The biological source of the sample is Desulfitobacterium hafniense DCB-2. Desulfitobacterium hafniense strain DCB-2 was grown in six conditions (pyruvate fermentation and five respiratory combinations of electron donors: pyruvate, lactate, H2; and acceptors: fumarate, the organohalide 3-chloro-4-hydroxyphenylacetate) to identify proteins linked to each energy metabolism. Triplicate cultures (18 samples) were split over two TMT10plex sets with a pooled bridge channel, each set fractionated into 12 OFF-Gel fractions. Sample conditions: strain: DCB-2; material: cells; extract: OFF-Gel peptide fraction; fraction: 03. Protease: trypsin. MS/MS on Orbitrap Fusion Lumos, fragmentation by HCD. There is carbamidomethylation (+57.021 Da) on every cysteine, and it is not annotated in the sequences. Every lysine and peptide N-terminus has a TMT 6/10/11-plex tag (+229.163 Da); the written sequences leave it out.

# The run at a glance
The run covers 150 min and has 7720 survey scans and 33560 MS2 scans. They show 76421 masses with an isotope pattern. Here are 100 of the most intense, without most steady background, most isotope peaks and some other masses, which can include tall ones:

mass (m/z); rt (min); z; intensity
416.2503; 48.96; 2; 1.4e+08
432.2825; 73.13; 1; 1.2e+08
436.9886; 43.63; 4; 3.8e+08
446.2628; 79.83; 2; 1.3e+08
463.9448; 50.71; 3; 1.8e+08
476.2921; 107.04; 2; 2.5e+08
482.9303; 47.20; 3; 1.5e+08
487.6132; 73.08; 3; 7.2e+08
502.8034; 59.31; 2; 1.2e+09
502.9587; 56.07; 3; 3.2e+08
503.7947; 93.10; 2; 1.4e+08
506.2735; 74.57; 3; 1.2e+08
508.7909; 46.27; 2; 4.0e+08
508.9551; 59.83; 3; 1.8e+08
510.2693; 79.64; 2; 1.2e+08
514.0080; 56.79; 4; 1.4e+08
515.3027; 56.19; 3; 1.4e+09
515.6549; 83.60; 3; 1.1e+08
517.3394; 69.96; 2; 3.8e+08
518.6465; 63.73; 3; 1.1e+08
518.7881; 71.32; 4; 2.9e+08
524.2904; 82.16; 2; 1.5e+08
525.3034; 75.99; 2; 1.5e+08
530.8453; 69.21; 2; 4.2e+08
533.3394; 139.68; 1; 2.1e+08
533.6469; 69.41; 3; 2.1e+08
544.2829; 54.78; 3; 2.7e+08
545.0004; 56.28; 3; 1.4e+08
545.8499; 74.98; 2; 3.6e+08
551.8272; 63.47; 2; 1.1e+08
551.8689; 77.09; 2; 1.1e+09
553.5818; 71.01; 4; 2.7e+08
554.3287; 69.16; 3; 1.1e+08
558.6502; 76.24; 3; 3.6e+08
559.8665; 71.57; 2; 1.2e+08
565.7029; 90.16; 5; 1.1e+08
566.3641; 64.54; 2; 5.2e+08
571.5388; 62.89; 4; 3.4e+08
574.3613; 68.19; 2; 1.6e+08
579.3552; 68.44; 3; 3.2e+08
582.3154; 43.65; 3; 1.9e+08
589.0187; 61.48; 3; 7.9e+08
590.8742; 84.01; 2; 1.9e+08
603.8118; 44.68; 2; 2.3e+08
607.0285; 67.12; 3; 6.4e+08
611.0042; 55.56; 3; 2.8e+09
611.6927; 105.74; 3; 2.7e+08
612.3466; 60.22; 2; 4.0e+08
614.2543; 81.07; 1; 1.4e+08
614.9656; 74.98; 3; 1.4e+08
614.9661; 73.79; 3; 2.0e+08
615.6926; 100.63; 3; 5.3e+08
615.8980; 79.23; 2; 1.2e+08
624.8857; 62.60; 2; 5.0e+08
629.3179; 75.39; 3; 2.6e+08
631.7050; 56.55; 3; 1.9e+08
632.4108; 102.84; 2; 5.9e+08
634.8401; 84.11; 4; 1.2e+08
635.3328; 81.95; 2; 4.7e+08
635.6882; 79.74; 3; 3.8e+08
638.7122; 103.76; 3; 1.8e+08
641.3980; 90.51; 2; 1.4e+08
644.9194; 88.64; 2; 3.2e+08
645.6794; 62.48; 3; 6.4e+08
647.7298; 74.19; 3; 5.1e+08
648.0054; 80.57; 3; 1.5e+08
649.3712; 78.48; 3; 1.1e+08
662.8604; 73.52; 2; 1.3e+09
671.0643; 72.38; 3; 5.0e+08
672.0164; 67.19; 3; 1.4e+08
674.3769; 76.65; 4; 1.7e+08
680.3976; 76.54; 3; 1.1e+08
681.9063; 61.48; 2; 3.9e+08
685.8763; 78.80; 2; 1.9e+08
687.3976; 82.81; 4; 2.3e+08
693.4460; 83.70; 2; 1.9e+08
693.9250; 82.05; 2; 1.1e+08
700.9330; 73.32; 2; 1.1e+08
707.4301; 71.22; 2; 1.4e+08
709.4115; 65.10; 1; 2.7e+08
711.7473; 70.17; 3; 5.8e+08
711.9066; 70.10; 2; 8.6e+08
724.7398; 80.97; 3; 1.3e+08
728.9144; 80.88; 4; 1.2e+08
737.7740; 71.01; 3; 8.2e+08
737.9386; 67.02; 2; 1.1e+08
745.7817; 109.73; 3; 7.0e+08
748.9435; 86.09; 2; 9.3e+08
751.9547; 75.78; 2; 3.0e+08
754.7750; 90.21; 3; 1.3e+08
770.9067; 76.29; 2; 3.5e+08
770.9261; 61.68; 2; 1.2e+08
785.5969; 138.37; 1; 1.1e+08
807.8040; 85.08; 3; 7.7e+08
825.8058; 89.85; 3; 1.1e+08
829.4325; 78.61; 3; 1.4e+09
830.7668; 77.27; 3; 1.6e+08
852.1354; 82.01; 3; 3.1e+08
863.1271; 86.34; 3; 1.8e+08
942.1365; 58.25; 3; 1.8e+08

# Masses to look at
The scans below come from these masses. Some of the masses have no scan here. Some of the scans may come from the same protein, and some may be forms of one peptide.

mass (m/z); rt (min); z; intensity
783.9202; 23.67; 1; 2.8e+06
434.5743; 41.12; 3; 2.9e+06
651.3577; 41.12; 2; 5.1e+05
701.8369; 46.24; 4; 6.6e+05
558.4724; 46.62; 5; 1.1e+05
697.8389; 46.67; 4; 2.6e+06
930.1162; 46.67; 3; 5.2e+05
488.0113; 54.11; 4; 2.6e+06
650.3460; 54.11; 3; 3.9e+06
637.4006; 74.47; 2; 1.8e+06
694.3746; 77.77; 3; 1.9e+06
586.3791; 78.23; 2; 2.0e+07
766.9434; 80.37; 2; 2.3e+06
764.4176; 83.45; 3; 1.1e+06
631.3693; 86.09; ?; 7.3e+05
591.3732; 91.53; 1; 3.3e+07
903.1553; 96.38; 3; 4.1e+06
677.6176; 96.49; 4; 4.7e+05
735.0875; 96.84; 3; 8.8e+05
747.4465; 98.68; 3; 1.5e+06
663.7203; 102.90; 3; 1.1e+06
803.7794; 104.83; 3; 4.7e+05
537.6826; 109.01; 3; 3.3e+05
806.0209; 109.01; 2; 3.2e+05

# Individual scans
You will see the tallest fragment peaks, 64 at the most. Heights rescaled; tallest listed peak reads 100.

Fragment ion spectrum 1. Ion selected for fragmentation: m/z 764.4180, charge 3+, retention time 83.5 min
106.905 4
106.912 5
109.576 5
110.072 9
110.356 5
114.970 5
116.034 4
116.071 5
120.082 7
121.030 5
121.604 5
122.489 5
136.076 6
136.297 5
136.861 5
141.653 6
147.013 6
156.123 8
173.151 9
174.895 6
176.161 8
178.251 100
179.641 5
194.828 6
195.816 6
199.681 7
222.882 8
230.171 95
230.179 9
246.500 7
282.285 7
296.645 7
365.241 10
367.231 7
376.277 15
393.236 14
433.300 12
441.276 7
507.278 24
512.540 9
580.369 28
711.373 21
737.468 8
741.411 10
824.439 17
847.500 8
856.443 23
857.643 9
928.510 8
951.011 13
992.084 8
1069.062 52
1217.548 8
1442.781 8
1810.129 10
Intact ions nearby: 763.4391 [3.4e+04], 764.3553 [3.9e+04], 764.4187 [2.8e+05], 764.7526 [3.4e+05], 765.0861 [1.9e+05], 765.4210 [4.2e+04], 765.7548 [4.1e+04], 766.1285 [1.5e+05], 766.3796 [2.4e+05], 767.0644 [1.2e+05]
Ions assigned:
- 120.082: imm. F
- 136.076: imm. Y
- 230.171: intact tag
- 365.241: a1
- 376.277: y1
- 393.236: b1
- 433.300: y2
- 507.278: b2
- 580.369: y3
- 711.373: b4
- 741.411: y10 2+
- 824.439: y5
- 856.443: b12 2+
Top candidate: YNGFVGAGKDEDFGK
Match probability: 99%

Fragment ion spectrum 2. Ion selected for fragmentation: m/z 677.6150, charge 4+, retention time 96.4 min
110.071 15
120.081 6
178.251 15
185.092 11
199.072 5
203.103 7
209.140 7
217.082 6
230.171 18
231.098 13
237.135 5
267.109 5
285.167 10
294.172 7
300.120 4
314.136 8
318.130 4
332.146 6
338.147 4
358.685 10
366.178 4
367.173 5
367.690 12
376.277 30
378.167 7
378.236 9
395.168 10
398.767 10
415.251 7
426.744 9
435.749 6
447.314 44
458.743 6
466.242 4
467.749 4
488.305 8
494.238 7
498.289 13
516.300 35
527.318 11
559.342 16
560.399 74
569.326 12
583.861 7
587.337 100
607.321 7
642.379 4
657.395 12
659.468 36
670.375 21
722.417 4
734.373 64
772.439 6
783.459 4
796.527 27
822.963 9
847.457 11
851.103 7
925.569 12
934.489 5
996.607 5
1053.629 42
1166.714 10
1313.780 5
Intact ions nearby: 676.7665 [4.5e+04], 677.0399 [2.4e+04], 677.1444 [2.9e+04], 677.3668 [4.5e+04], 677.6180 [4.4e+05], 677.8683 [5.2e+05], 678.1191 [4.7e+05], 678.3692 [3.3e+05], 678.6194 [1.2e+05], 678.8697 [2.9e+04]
Ions assigned:
- 110.071: imm. H
- 120.081: imm. F
- 185.092: TT-H2O internal
- 199.072: SE-H2O internal
- 203.103: TT internal
- 209.140: HV-CO internal
- 217.082: SE internal
- 230.171: intact tag
- 231.098: ET internal
- 237.135: HV internal
- 267.109: EH internal
- 300.120: SET-H2O internal
- 314.136: ETT-H2O internal
- 318.130: SET internal
- 332.146: ETT internal
- 338.147: AEH internal
- 366.178: EHV internal
- 376.277: y1
- 378.167: TEF internal
- 395.168: GAEH internal
- 398.767: y5 2+
- 415.251: b3
- 447.314: y2
- 488.305: a4
- 498.289: b4-H2O
- 516.300: b4
- 527.318: y8 2+
- 559.342: a5
- 560.399: y3
- 569.326: b5-H2O
- 583.861: y9 2+
- 587.337: b5
- 657.395: y10 2+
- 659.468: y4
- 670.375: b6-CH4SO
- 734.373: b6
- 772.439: y12 2+
- 783.459: b7-CH4SO
- 796.527: y5
- 822.963: y13 2+
- 847.457: b7
- 925.569: y6
- 934.489: b8
- 996.607: y7
- 1053.629: y8
- 1166.714: y9
- 1313.780: y10
Top candidate: AGGTAM[+15.9949]LSETTEFIGAEHVLAK
Match probability: 99%

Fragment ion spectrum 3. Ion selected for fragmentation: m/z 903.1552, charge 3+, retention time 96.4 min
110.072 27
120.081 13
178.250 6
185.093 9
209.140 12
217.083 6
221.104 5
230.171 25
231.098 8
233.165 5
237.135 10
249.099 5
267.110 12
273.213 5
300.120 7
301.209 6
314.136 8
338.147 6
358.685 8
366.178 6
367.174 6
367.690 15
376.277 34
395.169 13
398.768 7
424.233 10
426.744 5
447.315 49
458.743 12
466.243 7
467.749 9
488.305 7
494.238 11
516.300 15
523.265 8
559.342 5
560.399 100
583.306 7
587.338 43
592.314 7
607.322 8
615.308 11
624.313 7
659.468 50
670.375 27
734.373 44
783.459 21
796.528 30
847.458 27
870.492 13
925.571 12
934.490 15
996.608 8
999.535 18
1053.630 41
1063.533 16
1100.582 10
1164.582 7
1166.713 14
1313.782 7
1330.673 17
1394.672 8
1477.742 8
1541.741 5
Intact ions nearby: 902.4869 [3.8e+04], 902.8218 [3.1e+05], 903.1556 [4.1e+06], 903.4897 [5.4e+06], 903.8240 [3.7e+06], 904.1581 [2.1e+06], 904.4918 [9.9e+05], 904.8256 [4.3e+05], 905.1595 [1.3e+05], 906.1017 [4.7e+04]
The same neutral mass as scan 2, at another charge and at about the same time. The peaks in common include scan 2's y4, y5, y5 2+, y6, y7, y8, y9 and y10.
Ions assigned:
- 110.072: imm. H
- 120.081: imm. F
- 209.140: HV-CO internal
- 217.083: SE internal
- 230.171: intact tag
- 231.098: ET internal
- 237.135: HV internal
- 249.099: EH-H2O internal
- 267.110: EH internal
- 273.213: a1
- 301.209: b1
- 338.147: AEH internal
- 366.178: EHV internal
- 376.277: y1
- 395.169: GAEH internal
- 398.768: y5 2+
- 447.315: y2
- 488.305: a4
- 516.300: b4
- 559.342: a5
- 560.399: y3
- 587.338: b5
- 659.468: y4
- 670.375: b6-CH4SO
- 734.373: b6
- 783.459: b7-CH4SO
- 796.528: y5
- 847.458: b7
- 870.492: b8-CH4SO
- 925.571: y6
- 934.490: b8
- 996.608: y7
- 999.535: b9-CH4SO
- 1053.630: y8
- 1063.533: b9
- 1100.582: b10-CH4SO
- 1164.582: b10
- 1166.713: y9
- 1313.782: y10
- 1330.673: b12-CH4SO
- 1394.672: b12
- 1477.742: b13-CH4SO
- 1541.741: b13
Top candidate: AGGTAM[+15.9949]LSETTEFIGAEHVLAK
Match probability: 99%

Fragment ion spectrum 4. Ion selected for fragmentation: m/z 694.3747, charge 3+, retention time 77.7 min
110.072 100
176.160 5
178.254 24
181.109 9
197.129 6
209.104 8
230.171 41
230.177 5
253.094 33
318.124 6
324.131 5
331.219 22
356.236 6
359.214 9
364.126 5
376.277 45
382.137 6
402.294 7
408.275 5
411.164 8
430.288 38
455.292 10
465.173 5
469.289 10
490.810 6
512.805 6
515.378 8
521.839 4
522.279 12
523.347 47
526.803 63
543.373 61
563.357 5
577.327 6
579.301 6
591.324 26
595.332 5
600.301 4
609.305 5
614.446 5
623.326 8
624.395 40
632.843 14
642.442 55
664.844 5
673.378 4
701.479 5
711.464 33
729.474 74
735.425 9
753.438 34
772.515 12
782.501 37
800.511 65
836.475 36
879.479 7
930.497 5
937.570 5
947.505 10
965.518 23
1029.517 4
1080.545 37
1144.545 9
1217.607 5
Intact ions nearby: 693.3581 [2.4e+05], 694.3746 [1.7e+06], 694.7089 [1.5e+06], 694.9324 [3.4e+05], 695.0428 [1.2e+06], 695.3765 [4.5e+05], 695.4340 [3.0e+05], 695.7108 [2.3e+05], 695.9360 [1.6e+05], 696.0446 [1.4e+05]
Ions assigned:
- 110.072: imm. H
- 181.109: AH-CO internal
- 209.104: AH internal
- 230.171: intact tag
- 253.094: HD internal
- 324.131: AHD internal
- 331.219: b1
- 364.126: HDE-H2O internal
- 376.277: y1
- 382.137: HDE internal
- 402.294: a2
- 411.164: SAHD internal
- 430.288: b2
- 469.289: b7 2+
- 515.378: a3
- 523.347: y2
- 526.803: b8 2+
- 543.373: b3
- 591.324: b9 2+
- 614.446: a4
- 624.395: y3
- 642.442: b4
- 664.844: b10 2+
- 701.479: a5
- 711.464: b5-H2O
- 729.474: b5
- 735.425: y4-H2O
- 753.438: y4
- 772.515: a6
- 782.501: b6-H2O
- 800.511: b6
- 836.475: y5-CH4SO
- 937.570: b7
- 965.518: y6-CH4SO
- 1029.517: y6
- 1080.545: y7-CH4SO
- 1144.545: y7
- 1217.607: y8-CH4SO
Top candidate: TVLVSAHDEM[+15.9949]ETFK
Match probability: 99%

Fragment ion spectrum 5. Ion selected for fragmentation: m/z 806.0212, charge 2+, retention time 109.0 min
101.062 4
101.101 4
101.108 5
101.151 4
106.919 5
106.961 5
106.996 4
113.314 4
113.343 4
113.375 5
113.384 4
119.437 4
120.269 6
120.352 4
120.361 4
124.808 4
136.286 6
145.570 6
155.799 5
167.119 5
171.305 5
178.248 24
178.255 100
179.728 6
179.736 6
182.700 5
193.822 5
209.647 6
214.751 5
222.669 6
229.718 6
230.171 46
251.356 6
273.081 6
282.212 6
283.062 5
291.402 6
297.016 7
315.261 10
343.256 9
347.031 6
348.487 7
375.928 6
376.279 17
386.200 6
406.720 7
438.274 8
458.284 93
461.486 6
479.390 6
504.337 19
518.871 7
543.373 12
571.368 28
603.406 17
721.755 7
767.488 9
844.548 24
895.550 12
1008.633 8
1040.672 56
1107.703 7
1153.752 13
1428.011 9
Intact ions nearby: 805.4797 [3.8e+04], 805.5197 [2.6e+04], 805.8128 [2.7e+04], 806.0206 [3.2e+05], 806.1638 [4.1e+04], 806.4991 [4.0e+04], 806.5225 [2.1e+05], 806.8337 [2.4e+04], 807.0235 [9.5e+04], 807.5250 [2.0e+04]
Ions assigned:
- 230.171: intact tag
- 315.261: a1
- 343.256: b1
- 376.279: y1
- 438.274: PVGAL internal
- 458.284: b2
- 504.337: y2
- 543.373: a3
- 571.368: b3
- 603.406: y3
- 767.488: b5
- 844.548: y6
- 895.550: b7
- 1008.633: b8
- 1040.672: y8
- 1107.703: b9
- 1153.752: y9
Top candidate: LDIPVGALVQK
Match probability: 99%

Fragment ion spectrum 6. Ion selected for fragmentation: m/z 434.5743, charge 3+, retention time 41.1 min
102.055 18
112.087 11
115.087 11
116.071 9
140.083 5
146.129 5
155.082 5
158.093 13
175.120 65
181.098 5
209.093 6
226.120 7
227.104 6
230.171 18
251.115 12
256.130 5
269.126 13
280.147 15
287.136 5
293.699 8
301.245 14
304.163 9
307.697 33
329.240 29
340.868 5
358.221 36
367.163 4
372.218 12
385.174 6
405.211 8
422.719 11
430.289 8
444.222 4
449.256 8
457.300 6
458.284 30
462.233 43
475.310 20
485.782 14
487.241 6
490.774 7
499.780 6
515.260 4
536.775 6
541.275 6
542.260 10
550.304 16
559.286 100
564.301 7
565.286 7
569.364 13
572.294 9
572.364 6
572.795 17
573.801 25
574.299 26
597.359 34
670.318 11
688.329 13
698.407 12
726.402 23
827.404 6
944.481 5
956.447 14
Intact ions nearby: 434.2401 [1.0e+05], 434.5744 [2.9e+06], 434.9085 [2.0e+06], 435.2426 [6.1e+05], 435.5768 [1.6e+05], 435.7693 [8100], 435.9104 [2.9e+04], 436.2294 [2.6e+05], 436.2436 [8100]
Ions assigned:
- 102.055: imm. E
- 112.087: imm. R-NH3
- 155.082: PG internal
- 158.093: y1-NH3
- 175.120: y1
- 209.093: EP-H2O internal
- 227.104: EP internal
- 230.171: intact tag
- 256.130: PGT internal
- 280.147: y5 2+
- 287.136: y2-NH3
- 301.245: a1
- 304.163: y2
- 307.697: b3 2+
- 329.240: b1
- 372.218: b4 2+
- 385.174: EPGT internal
- 405.211: y3
- 422.719: y7 2+
- 430.289: a2
- 444.222: y4-H2O
- 449.256: b6 2+
- 458.284: b2
- 462.233: y4
- 487.241: y8 2+
- 490.774: b7-H2O 2+
- 499.780: b7 2+
- 541.275: y5-H2O
- 542.260: y5-NH3
- 559.286: y5
- 564.301: b8 2+
- 597.359: b3-NH3
- 670.318: y6-H2O
- 688.329: y6
- 726.402: b4-NH3
- 827.404: y7-NH3
- 956.447: y8-NH3
Top candidate: VEREPGTER
Match probability: 99%

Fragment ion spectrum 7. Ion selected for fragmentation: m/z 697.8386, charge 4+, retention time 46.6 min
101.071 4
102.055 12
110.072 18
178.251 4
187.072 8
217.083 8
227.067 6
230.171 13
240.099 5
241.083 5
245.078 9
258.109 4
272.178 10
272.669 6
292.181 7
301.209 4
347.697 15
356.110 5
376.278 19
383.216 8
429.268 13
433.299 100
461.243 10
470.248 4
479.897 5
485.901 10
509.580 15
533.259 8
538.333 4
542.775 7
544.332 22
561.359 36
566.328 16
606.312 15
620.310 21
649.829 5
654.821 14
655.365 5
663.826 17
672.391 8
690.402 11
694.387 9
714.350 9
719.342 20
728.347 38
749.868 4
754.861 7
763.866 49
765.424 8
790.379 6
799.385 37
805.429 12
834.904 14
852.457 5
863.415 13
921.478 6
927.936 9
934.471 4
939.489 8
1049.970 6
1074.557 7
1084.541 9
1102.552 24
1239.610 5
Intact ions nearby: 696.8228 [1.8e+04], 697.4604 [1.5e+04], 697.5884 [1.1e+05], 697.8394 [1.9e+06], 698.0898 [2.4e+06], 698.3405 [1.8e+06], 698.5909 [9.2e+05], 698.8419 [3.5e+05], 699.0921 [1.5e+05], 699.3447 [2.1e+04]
Ions assigned:
- 101.071: imm. Q
- 102.055: imm. E
- 110.072: imm. H
- 187.072: GE internal
- 217.083: SE internal
- 227.067: ED-H2O internal
- 230.171: intact tag
- 240.099: EQ-H2O internal
- 245.078: ED internal
- 258.109: EQ internal
- 272.669: y3-NH3 2+
- 301.209: b1
- 347.697: b4 2+
- 376.278: y1
- 383.216: b5 2+
- 429.268: b2
- 433.299: y2
- 461.243: b7-H2O 2+
- 470.248: b7 2+
- 485.901: b11 3+
- 509.580: b12 3+
- 533.259: b13 3+
- 538.333: a3
- 542.775: b8-H2O 2+
- 544.332: y3-NH3
- 561.359: y3
- 566.328: b3
- 620.310: b9 2+
- 654.821: b10-H2O 2+
- 663.826: b10 2+
- 672.391: y4-H2O
- 690.402: y4
- 694.387: b4
- 719.342: b11-H2O 2+
- 728.347: b11 2+
- 754.861: b12-H2O 2+
- 763.866: b12 2+
- 765.424: b5
- 790.379: b13-H2O 2+
- 799.385: b13 2+
- 805.429: y5
- 834.904: b14 2+
- 852.457: b6
- 863.415: b15 2+
- 921.478: b7-H2O
- 927.936: b16 2+
- 934.471: y6
- 939.489: b7
- 1049.970: b18 2+
- 1074.557: a8
- 1084.541: b8-H2O
- 1102.552: b8
- 1239.610: b9
Top candidate: AQHQASSYHSEAAAGEEDEQGK
Match probability: 99%

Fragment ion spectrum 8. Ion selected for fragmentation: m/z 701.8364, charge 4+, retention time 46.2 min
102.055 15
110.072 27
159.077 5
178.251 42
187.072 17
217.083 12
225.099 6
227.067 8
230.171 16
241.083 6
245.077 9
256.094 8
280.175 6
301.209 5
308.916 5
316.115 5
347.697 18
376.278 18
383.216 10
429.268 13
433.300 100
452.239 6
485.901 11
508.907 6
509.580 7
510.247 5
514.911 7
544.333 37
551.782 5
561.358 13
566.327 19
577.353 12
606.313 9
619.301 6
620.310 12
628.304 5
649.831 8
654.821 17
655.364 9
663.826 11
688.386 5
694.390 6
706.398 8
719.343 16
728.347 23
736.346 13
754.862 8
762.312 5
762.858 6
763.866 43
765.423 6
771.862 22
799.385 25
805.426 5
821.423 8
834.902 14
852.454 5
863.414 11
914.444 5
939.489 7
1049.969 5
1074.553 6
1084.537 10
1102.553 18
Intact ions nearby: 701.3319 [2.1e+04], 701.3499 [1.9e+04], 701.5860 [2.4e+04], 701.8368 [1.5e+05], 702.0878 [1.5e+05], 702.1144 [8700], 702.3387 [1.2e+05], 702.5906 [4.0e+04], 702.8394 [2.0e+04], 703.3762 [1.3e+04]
Ions assigned: none made
Top candidate: unassigned

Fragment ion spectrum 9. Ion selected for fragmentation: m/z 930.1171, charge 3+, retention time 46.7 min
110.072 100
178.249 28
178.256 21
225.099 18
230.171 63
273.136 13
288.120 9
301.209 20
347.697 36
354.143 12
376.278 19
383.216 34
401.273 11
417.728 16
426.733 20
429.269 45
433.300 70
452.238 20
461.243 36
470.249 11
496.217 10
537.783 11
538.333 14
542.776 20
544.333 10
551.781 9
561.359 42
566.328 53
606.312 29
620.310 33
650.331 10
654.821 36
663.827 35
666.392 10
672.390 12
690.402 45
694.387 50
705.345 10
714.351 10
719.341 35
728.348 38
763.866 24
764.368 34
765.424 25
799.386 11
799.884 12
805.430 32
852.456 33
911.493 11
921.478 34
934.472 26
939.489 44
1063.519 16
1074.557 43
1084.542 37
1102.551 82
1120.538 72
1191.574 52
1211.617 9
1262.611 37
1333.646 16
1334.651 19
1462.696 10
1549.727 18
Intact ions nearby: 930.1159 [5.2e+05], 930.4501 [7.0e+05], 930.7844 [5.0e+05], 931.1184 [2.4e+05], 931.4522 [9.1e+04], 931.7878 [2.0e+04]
The same neutral mass as scan 7, at another charge and at about the same time. Shared peaks include that scan's b12 2+, b13 2+, y1, y2, y3, y4, y5 and y6.
Ions assigned:
- 110.072: imm. H
- 225.099: HS internal
- 230.171: intact tag
- 288.120: SEA internal
- 301.209: b1
- 347.697: b4 2+
- 354.143: HSE internal
- 376.278: y1
- 383.216: b5 2+
- 401.273: a2
- 417.728: b6-H2O 2+
- 426.733: b6 2+
- 429.269: b2
- 433.300: y2
- 461.243: b7-H2O 2+
- 470.249: b7 2+
- 538.333: a3
- 542.776: b8-H2O 2+
- 544.333: y3-NH3
- 551.781: b8 2+
- 561.359: y3
- 566.328: b3
- 620.310: b9 2+
- 654.821: b10-H2O 2+
- 663.827: b10 2+
- 666.392: a4
- 672.390: y4-H2O
- 690.402: y4
- 694.387: b4
- 719.341: b11-H2O 2+
- 728.348: b11 2+
- 763.866: b12 2+
- 764.368: b12 2+ M+1
- 765.424: b5
- 799.386: b13 2+
- 799.884: b13 2+ M+1
- 805.430: y5
- 852.456: b6
- 911.493: a7
- 921.478: b7-H2O
- 934.472: y6
- 939.489: b7
- 1063.519: y7
- 1074.557: a8
- 1084.542: b8-H2O
- 1102.551: b8
- 1120.538: y8
- 1191.574: y9
- 1262.611: y10
- 1333.646: y11
- 1334.651: y11 M+1
- 1462.696: y12
- 1549.727: y13
Top candidate: AQHQASSYHSEAAAGEEDEQGK
Match probability: 99%

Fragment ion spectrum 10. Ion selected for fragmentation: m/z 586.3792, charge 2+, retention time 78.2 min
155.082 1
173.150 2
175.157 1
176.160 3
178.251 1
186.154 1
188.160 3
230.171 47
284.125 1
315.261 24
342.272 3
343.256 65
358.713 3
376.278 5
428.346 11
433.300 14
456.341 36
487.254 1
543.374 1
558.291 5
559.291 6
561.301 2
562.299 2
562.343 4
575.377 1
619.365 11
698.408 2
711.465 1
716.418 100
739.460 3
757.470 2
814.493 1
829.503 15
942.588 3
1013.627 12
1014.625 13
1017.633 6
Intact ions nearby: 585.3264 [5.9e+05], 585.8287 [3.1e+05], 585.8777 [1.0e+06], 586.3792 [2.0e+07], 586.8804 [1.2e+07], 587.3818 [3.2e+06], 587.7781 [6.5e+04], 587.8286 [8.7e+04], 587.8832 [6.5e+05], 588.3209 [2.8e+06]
Ions assigned:
- 155.082: PG internal
- 230.171: intact tag
- 284.125: PGE internal
- 315.261: a1
- 343.256: b1
- 358.713: y5 2+
- 376.278: y1
- 428.346: a2
- 433.300: y2
- 456.341: b2
- 562.343: y3
- 619.365: y4
- 698.408: y5-H2O
- 711.465: a5
- 716.418: y5
- 739.460: b5
- 829.503: y6
Top candidate: LIPGEGK
Match probability: 99%

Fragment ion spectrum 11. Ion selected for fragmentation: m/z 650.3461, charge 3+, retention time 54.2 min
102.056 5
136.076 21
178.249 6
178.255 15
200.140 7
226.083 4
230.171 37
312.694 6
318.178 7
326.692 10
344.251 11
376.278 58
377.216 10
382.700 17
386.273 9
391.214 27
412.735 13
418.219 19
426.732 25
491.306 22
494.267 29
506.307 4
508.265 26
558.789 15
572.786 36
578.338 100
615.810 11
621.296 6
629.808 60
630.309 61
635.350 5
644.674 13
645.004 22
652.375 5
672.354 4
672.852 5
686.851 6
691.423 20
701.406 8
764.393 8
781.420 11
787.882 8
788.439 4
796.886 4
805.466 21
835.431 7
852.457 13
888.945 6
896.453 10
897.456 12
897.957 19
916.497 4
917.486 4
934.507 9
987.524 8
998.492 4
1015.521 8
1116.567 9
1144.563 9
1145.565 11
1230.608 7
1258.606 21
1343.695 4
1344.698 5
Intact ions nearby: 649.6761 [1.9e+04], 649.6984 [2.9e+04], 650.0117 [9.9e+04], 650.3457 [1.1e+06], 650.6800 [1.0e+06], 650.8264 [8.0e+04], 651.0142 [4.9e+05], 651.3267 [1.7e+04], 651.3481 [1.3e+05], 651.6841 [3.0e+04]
Ions assigned:
- 102.056: imm. E
- 136.076: imm. Y
- 230.171: intact tag
- 318.178: b3-NH3 2+
- 326.692: b3 2+
- 376.278: y1
- 382.700: b4-NH3 2+
- 386.273: b1
- 391.214: b4 2+
- 418.219: b5-NH3 2+
- 426.732: b5 2+
- 491.306: y2
- 506.307: b2-NH3
- 508.265: b6 2+
- 572.786: b7 2+
- 578.338: y3
- 621.296: b8-NH3 2+
- 629.808: b8 2+
- 630.309: b8 2+ M+1
- 635.350: b3-NH3
- 644.674: precursor-NH3 3+
- 645.004: precursor-NH3 3+ M+1
- 652.375: b3
- 691.423: y4
- 764.393: b4-NH3
- 781.420: b4
- 788.439: y5-NH3
- 805.466: y5
- 835.431: b5-NH3
- 852.457: b5
- 916.497: y6-H2O
- 917.486: y6-NH3
- 934.507: y6
- 987.524: a6
- 998.492: b6-NH3
- 1015.521: b6
- 1116.567: a7
- 1144.563: b7
- 1145.565: b7 M+1
- 1230.608: a8
- 1258.606: b8
Top candidate: RHEEAYENISDK
Match probability: 99%

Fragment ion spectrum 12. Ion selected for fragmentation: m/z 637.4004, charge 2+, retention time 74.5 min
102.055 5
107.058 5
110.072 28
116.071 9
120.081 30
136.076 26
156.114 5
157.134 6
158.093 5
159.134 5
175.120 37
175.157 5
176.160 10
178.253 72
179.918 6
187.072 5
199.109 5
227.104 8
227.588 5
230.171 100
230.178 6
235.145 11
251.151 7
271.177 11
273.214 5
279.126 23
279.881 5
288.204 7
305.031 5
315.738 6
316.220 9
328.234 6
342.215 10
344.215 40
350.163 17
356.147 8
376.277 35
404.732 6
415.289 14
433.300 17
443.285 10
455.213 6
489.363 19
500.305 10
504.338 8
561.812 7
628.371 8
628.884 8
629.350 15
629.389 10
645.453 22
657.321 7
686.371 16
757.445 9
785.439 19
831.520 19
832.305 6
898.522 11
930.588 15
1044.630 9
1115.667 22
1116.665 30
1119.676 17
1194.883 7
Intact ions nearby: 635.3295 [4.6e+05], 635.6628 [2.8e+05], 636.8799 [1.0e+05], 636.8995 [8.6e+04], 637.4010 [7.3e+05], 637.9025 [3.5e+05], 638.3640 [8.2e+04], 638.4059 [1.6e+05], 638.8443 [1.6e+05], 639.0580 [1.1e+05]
Ions assigned:
- 102.055: imm. E
- 230.171: intact tag
- 316.220: a1
- 344.215: b1
- 376.277: y1
- 415.289: a2
- 443.285: b2
- 489.363: y2
- 500.305: b3
- 628.884: precursor-NH3 2+
- 629.350: b4
- 629.389: precursor-NH3 2+ M+1
- 645.453: y4
- 686.371: b5
- 757.445: a6
- 785.439: b6
- 831.520: y6
- 898.522: b7
- 930.588: y7
Top candidate: NVGEGVLK
Match probability: 99%

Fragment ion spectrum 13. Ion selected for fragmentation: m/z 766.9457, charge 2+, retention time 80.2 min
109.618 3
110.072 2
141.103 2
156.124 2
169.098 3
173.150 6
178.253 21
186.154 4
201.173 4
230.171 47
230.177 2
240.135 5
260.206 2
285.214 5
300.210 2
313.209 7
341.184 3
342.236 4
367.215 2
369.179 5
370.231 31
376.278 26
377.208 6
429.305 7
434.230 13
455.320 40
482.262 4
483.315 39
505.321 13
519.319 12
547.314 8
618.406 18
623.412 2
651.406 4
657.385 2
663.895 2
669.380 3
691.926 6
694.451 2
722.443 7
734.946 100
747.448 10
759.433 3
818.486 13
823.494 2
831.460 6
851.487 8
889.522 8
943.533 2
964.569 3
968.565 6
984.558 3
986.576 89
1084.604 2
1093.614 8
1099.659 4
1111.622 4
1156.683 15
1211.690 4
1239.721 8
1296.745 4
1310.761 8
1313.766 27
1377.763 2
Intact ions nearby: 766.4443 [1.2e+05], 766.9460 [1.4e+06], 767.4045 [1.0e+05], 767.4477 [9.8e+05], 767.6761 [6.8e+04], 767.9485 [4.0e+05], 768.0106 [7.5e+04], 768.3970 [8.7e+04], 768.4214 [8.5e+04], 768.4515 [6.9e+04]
Ions assigned:
- 230.171: intact tag
- 240.135: PAA internal
- 369.179: PAAE internal
- 370.231: b2-CH4SO
- 376.278: y1
- 377.208: b1
- 434.230: b2
- 482.262: PAAEL internal
- 483.315: b3-CH4SO
- 505.321: y2
- 519.319: a3
- 547.314: b3
- 618.406: y3
- 651.406: b5-CH4SO
- 722.443: b6-CH4SO
- 734.946: precursor-CH4SO 2+
- 747.448: y4
- 818.486: y5
- 851.487: b7-CH4SO
- 889.522: y6
- 964.569: b8-CH4SO
- 968.565: y7-H2O
- 986.576: y7
- 1093.614: b9-CH4SO
- 1099.659: y8
- 1156.683: y9
Top candidate: M[+15.9949]GIPAAELEK
Match probability: 99%

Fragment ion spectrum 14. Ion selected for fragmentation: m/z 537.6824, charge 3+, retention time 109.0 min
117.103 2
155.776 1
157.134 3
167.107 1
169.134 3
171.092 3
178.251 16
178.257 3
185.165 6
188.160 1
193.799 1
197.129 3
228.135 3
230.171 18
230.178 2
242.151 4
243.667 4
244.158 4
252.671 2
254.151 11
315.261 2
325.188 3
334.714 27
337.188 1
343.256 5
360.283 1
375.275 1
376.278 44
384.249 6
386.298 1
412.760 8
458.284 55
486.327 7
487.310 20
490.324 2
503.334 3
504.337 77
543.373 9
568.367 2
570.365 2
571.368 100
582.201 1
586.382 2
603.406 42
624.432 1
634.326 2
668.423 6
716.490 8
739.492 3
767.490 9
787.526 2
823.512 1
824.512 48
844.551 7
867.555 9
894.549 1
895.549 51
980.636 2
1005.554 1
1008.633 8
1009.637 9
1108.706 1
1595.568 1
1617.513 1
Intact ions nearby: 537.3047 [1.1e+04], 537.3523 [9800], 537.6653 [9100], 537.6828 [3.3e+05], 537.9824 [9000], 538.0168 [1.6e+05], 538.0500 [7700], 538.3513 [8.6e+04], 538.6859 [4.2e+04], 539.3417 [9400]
The same neutral mass as scan 5, in a different charge state and at about the same time. Shared peaks include scan 5's b3, b5, b7, b8, y1, y2, y3 and y6.
Ions assigned:
- 169.134: PV-CO internal
- 197.129: PV internal
- 228.135: VQ internal
- 230.171: intact tag
- 242.151: GAL internal
- 244.158: y2-NH3 2+
- 252.671: y2 2+
- 254.151: PVG internal
- 315.261: a1
- 325.188: PVGA internal
- 343.256: b1
- 376.278: y1
- 458.284: b2
- 486.327: y2-H2O
- 487.310: y2-NH3
- 504.337: y2
- 543.373: a3
- 571.368: b3
- 586.382: y3-NH3
- 603.406: y3
- 668.423: b4
- 716.490: y4
- 739.492: a5
- 767.490: b5
- 787.526: y5
- 824.512: b6
- 844.551: y6
- 867.555: a7
- 895.549: b7
- 980.636: a8
- 1008.633: b8
- 1009.637: b8 M+1
Top candidate: LDIPVGALVQK
Match probability: 99%

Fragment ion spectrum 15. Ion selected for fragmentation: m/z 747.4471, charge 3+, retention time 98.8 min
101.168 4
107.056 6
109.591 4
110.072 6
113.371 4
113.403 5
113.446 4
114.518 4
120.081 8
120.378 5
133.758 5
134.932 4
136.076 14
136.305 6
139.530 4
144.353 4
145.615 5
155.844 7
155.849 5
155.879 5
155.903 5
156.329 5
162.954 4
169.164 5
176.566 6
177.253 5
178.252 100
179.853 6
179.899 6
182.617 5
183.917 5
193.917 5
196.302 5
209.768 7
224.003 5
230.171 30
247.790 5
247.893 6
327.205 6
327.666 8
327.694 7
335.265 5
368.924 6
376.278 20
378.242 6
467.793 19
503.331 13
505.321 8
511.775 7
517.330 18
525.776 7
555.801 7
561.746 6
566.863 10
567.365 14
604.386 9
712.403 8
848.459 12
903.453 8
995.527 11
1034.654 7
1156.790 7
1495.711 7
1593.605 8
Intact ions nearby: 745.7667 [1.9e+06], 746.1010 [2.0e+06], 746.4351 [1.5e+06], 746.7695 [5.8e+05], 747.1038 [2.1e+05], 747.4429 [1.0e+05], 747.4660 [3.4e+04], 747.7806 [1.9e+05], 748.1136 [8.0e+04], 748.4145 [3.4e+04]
Ions assigned:
- 120.081: imm. F
- 136.076: imm. Y
- 230.171: intact tag
- 376.278: y1
- 467.793: b4 2+
- 505.321: y2
- 517.330: b5 2+
- 566.863: b6 2+
- 567.365: b6 2+ M+1
- 604.386: y3
- 848.459: y5
- 995.527: y6
Top candidate: KPYSVVLFDEVEK
Match probability: 99%

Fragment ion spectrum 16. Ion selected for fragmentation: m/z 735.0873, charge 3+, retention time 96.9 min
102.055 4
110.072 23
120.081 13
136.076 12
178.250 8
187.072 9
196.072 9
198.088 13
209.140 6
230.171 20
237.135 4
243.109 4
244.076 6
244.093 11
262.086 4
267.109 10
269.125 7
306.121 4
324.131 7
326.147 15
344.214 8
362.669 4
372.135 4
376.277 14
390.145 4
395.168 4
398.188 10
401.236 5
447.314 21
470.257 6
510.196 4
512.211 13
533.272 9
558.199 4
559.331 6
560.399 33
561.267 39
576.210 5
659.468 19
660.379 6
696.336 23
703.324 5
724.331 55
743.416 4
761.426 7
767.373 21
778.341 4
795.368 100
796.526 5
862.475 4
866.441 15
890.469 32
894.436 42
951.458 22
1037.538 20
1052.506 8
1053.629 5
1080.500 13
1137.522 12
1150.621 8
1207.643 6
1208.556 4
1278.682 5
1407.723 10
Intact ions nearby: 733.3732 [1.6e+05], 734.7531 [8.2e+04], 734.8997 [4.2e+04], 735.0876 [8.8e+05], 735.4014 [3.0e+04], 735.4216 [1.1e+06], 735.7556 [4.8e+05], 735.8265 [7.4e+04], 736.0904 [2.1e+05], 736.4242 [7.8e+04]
Compared with scan 2, the neutral mass is about 504.19 Da lighter. Recurring here: scan 2's y1, y2, y3, y4, y5 and y8.
Ions assigned:
- 102.055: imm. E
- 110.072: imm. H
- 120.081: imm. F
- 230.171: intact tag
- 376.277: y1
- 395.168: GAEH internal
- 447.314: y2
- 559.331: b3
- 560.399: y3
- 659.468: y4
- 660.379: b4
- 743.416: b5-H2O
- 761.426: b5
- 796.526: y5
- 862.475: a6
- 890.469: b6
- 1037.538: b7
- 1053.629: y8
- 1150.621: b8
- 1207.643: b9
- 1278.682: b10
- 1407.723: b11
Top candidate: LSETTEFIGAEHVLAK
Match probability: 99%

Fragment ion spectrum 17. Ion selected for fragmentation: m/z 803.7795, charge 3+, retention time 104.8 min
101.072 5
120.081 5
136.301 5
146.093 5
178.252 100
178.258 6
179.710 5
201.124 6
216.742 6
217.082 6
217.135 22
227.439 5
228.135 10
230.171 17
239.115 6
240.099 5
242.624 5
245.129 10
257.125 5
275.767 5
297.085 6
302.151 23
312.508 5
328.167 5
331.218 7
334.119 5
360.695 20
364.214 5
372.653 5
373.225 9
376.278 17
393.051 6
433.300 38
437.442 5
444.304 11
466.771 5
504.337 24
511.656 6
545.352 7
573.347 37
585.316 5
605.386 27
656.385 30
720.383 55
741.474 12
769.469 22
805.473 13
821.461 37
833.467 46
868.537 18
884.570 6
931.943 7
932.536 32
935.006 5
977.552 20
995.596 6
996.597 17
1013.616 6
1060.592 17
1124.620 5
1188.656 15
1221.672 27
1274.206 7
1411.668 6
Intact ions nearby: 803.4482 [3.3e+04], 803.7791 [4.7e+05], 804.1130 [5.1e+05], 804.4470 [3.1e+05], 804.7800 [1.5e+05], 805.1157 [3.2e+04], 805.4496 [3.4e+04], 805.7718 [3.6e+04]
Ions assigned:
- 101.072: imm. Q
- 120.081: imm. F
- 201.124: VT internal
- 217.082: TD internal
- 217.135: PF-CO internal
- 228.135: VQ internal
- 230.171: intact tag
- 245.129: PF internal
- 257.125: QQ internal
- 302.151: PFG internal
- 331.218: b1
- 376.278: y1
- 433.300: y2
- 444.304: b2
- 504.337: y3
- 545.352: a3
- 573.347: b3
- 605.386: y4
- 656.385: b4-CH4SO
- 720.383: b4
- 769.469: b5-CH4SO
- 805.473: a5
- 821.461: y6
- 833.467: b5
- 868.537: b6-CH4SO
- 932.536: b6
- 977.552: y8
- 996.597: b7-CH4SO
- 1060.592: b7
- 1124.620: y9
- 1188.656: b8
- 1221.672: y10
Top candidate: TLEM[+15.9949]IVQQPFGVTDTAGK
Match probability: 99%

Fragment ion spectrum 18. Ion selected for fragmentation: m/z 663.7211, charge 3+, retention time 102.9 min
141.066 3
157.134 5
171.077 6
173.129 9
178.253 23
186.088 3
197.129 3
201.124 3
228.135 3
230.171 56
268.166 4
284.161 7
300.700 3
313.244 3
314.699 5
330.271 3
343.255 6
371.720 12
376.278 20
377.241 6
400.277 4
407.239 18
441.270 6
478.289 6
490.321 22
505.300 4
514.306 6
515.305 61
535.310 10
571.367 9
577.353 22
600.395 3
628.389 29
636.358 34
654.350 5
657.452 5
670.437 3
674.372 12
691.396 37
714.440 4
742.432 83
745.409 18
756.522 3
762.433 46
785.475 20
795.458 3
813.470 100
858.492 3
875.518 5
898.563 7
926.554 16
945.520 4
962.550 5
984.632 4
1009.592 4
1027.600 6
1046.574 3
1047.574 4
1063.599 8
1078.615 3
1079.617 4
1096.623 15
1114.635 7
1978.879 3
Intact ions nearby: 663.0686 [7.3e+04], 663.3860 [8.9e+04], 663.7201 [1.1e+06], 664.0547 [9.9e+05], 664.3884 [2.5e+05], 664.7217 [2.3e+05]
Ions assigned:
- 173.129: SI-CO internal
- 186.088: NA internal
- 201.124: SI internal
- 228.135: IN internal
- 230.171: intact tag
- 343.255: b1
- 376.278: y1
- 400.277: b2
- 490.321: y2
- 515.305: b3
- 577.353: y3
- 600.395: a4
- 628.389: b4
- 674.372: y4-NH3
- 691.396: y4
- 714.440: a5
- 742.432: b5
- 745.409: y5-NH3
- 762.433: y5
- 785.475: a6
- 795.458: b6-H2O
- 813.470: b6
- 858.492: y6-NH3
- 875.518: y6
- 898.563: a7
- 926.554: b7
- 945.520: y7-NH3
- 962.550: y7
- 1009.592: b8-H2O
- 1027.600: b8
- 1046.574: y8-NH3
- 1047.574: y8-NH3 M+1
- 1063.599: y8
- 1096.623: b9-H2O
- 1114.635: b9
Top candidate: LGDINAITSIANSNK
Match probability: 99%

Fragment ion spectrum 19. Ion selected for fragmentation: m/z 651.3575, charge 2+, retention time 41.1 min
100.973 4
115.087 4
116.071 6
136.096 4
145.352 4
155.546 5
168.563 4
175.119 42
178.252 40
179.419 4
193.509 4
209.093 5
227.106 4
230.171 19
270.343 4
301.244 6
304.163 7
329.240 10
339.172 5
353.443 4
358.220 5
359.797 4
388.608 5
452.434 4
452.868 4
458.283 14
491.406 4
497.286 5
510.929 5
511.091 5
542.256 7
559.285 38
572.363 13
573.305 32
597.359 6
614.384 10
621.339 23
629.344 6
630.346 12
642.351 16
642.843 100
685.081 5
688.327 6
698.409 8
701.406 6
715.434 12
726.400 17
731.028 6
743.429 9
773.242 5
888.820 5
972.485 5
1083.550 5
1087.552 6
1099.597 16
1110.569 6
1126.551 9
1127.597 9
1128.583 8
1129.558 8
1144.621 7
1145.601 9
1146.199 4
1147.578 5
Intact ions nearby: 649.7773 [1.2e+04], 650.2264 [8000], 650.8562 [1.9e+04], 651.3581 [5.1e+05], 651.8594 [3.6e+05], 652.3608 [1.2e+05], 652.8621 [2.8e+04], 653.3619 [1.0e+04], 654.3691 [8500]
Same neutral mass as scan 6, in a different charge state and at about the same time. Shared peaks include that scan's b1, b2, y1, y2, y5 and y6.
Ions assigned:
- 175.119: y1
- 230.171: intact tag
- 301.244: a1
- 304.163: y2
- 329.240: b1
- 458.283: b2
- 542.256: y5-NH3
- 559.285: y5
- 597.359: b3-NH3
- 614.384: b3
- 642.351: precursor-H2O 2+
- 642.843: precursor-NH3 2+
- 688.327: y6
- 715.434: a4
- 726.400: b4-NH3
- 743.429: b4
- 1099.597: a8
- 1110.569: b8-NH3
- 1127.597: b8
Top candidate: VEREPGTER
Match probability: 99%

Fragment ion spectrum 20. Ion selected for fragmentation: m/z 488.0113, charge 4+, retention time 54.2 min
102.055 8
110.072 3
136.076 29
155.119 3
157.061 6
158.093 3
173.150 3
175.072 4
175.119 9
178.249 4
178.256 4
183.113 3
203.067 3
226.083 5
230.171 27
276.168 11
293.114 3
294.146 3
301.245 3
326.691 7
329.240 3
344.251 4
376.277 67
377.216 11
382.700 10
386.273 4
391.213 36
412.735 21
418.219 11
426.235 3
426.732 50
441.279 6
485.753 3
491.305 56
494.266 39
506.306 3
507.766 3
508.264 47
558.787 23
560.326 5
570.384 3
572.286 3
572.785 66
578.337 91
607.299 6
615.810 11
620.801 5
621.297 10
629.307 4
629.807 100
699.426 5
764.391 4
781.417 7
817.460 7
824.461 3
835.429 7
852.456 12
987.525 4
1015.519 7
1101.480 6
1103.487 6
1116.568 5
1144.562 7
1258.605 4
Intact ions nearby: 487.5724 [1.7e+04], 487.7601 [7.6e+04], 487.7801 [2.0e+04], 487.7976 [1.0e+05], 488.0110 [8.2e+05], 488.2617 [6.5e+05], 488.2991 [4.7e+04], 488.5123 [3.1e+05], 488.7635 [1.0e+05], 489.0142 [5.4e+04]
Same neutral mass as scan 11, in a different charge state and at about the same time. Recurring here: scan 11's b6 2+, b7, b7 2+, b8, b8 2+, y1, y2 and y3.
Ions assigned:
- 102.055: imm. E
- 110.072: imm. H
- 136.076: imm. Y
- 175.072: SD-CO internal
- 203.067: SD internal
- 230.171: intact tag
- 293.114: YE internal
- 326.691: b3 2+
- 376.277: y1
- 382.700: b4-NH3 2+
- 386.273: b1
- 391.213: b4 2+
- 418.219: b5-NH3 2+
- 426.732: b5 2+
- 491.305: y2
- 506.306: b2-NH3
- 508.264: b6 2+
- 560.326: y3-H2O
- 572.785: b7 2+
- 578.337: y3
- 620.801: b8-H2O 2+
- 621.297: b8-NH3 2+
- 629.807: b8 2+
- 764.391: b4-NH3
- 781.417: b4
- 824.461: a5
- 835.429: b5-NH3
- 852.456: b5
- 987.525: a6
- 1015.519: b6
- 1116.568: a7
- 1144.562: b7
- 1258.605: b8
Top candidate: RHEEAYENISDK
Match probability: 99%

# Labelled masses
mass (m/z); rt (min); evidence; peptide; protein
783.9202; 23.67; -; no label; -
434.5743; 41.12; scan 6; VEREPGTER; Superfamily I DNA/RNA helicase (B8FV53)
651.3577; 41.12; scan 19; VEREPGTER; Superfamily I DNA/RNA helicase (B8FV53)
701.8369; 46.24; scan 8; no label; -
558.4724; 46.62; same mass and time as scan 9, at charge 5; AQHQASSYHSEAAAGEEDEQGK; Superfamily I DNA/RNA helicase (B8FV53)
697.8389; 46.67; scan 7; AQHQASSYHSEAAAGEEDEQGK; Superfamily I DNA/RNA helicase (B8FV53)
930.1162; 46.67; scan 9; AQHQASSYHSEAAAGEEDEQGK; Superfamily I DNA/RNA helicase (B8FV53)
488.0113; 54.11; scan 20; RHEEAYENISDK; Superfamily I DNA/RNA helicase (B8FV53)
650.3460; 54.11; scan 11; RHEEAYENISDK; Superfamily I DNA/RNA helicase (B8FV53)
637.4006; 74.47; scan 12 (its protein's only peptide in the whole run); NVGEGVLK; MOSC domain containing protein (B8FNT3) (rests on one peptide)
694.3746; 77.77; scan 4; TVLVSAHDEM[+15.9949]ETFK; clpB
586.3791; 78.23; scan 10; LIPGEGK; rpsI
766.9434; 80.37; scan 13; M[+15.9949]GIPAAELEK; Fumarate reductase/succinate dehydrogenase flavoprotein domain protein (B8FUC1)
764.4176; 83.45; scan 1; YNGFVGAGKDEDFGK; Fumarate reductase/succinate dehydrogenase flavoprotein domain protein (B8FUC1)
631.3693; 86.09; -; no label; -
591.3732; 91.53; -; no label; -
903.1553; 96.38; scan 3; AGGTAM[+15.9949]LSETTEFIGAEHVLAK; Altronate dehydratase (B8G2E3)
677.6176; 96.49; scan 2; AGGTAM[+15.9949]LSETTEFIGAEHVLAK; Altronate dehydratase (B8G2E3)
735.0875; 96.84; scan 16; LSETTEFIGAEHVLAK; Altronate dehydratase (B8G2E3)
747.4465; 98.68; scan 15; KPYSVVLFDEVEK; clpB
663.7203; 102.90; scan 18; LGDINAITSIANSNK; Superfamily I DNA/RNA helicase (B8FV53)
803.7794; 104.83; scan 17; TLEM[+15.9949]IVQQPFGVTDTAGK; rpsI
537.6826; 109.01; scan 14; LDIPVGALVQK; clpB
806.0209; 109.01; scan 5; LDIPVGALVQK; clpB

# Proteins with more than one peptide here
- Scans 1 and 13: 2 peptides of Fumarate reductase/succinate dehydrogenase flavoprotein domain protein (Dhaf_2507, B8FUC1). These scans cover residues 469-478 and 483-497 of its 602 residues.
- Scans 2, 3 and 16: 2 peptides of Altronate dehydratase (Dhaf_3275, B8G2E3). These scans cover residues 176-197 of its 385 residues.
- Scans 4, 5, 14 and 15: 3 peptides of Chaperone protein ClpB (clpB, B8FXB9). These scans cover residues 55-65, 91-104 and 672-684 of its 864 residues.
- Scans 6, 7, 9, 11, 18, 19 and 20: 4 peptides of Superfamily I DNA/RNA helicase (Dhaf_0634, B8FV53). These scans cover residues 97-111, 177-188, 866-887 and 1007-1015 of its 1584 residues.
- Scans 10 and 17: 2 peptides of Small ribosomal subunit protein uS9 (rpsI, B8FW05). These scans cover residues 22-28 and 44-61 of its 131 residues.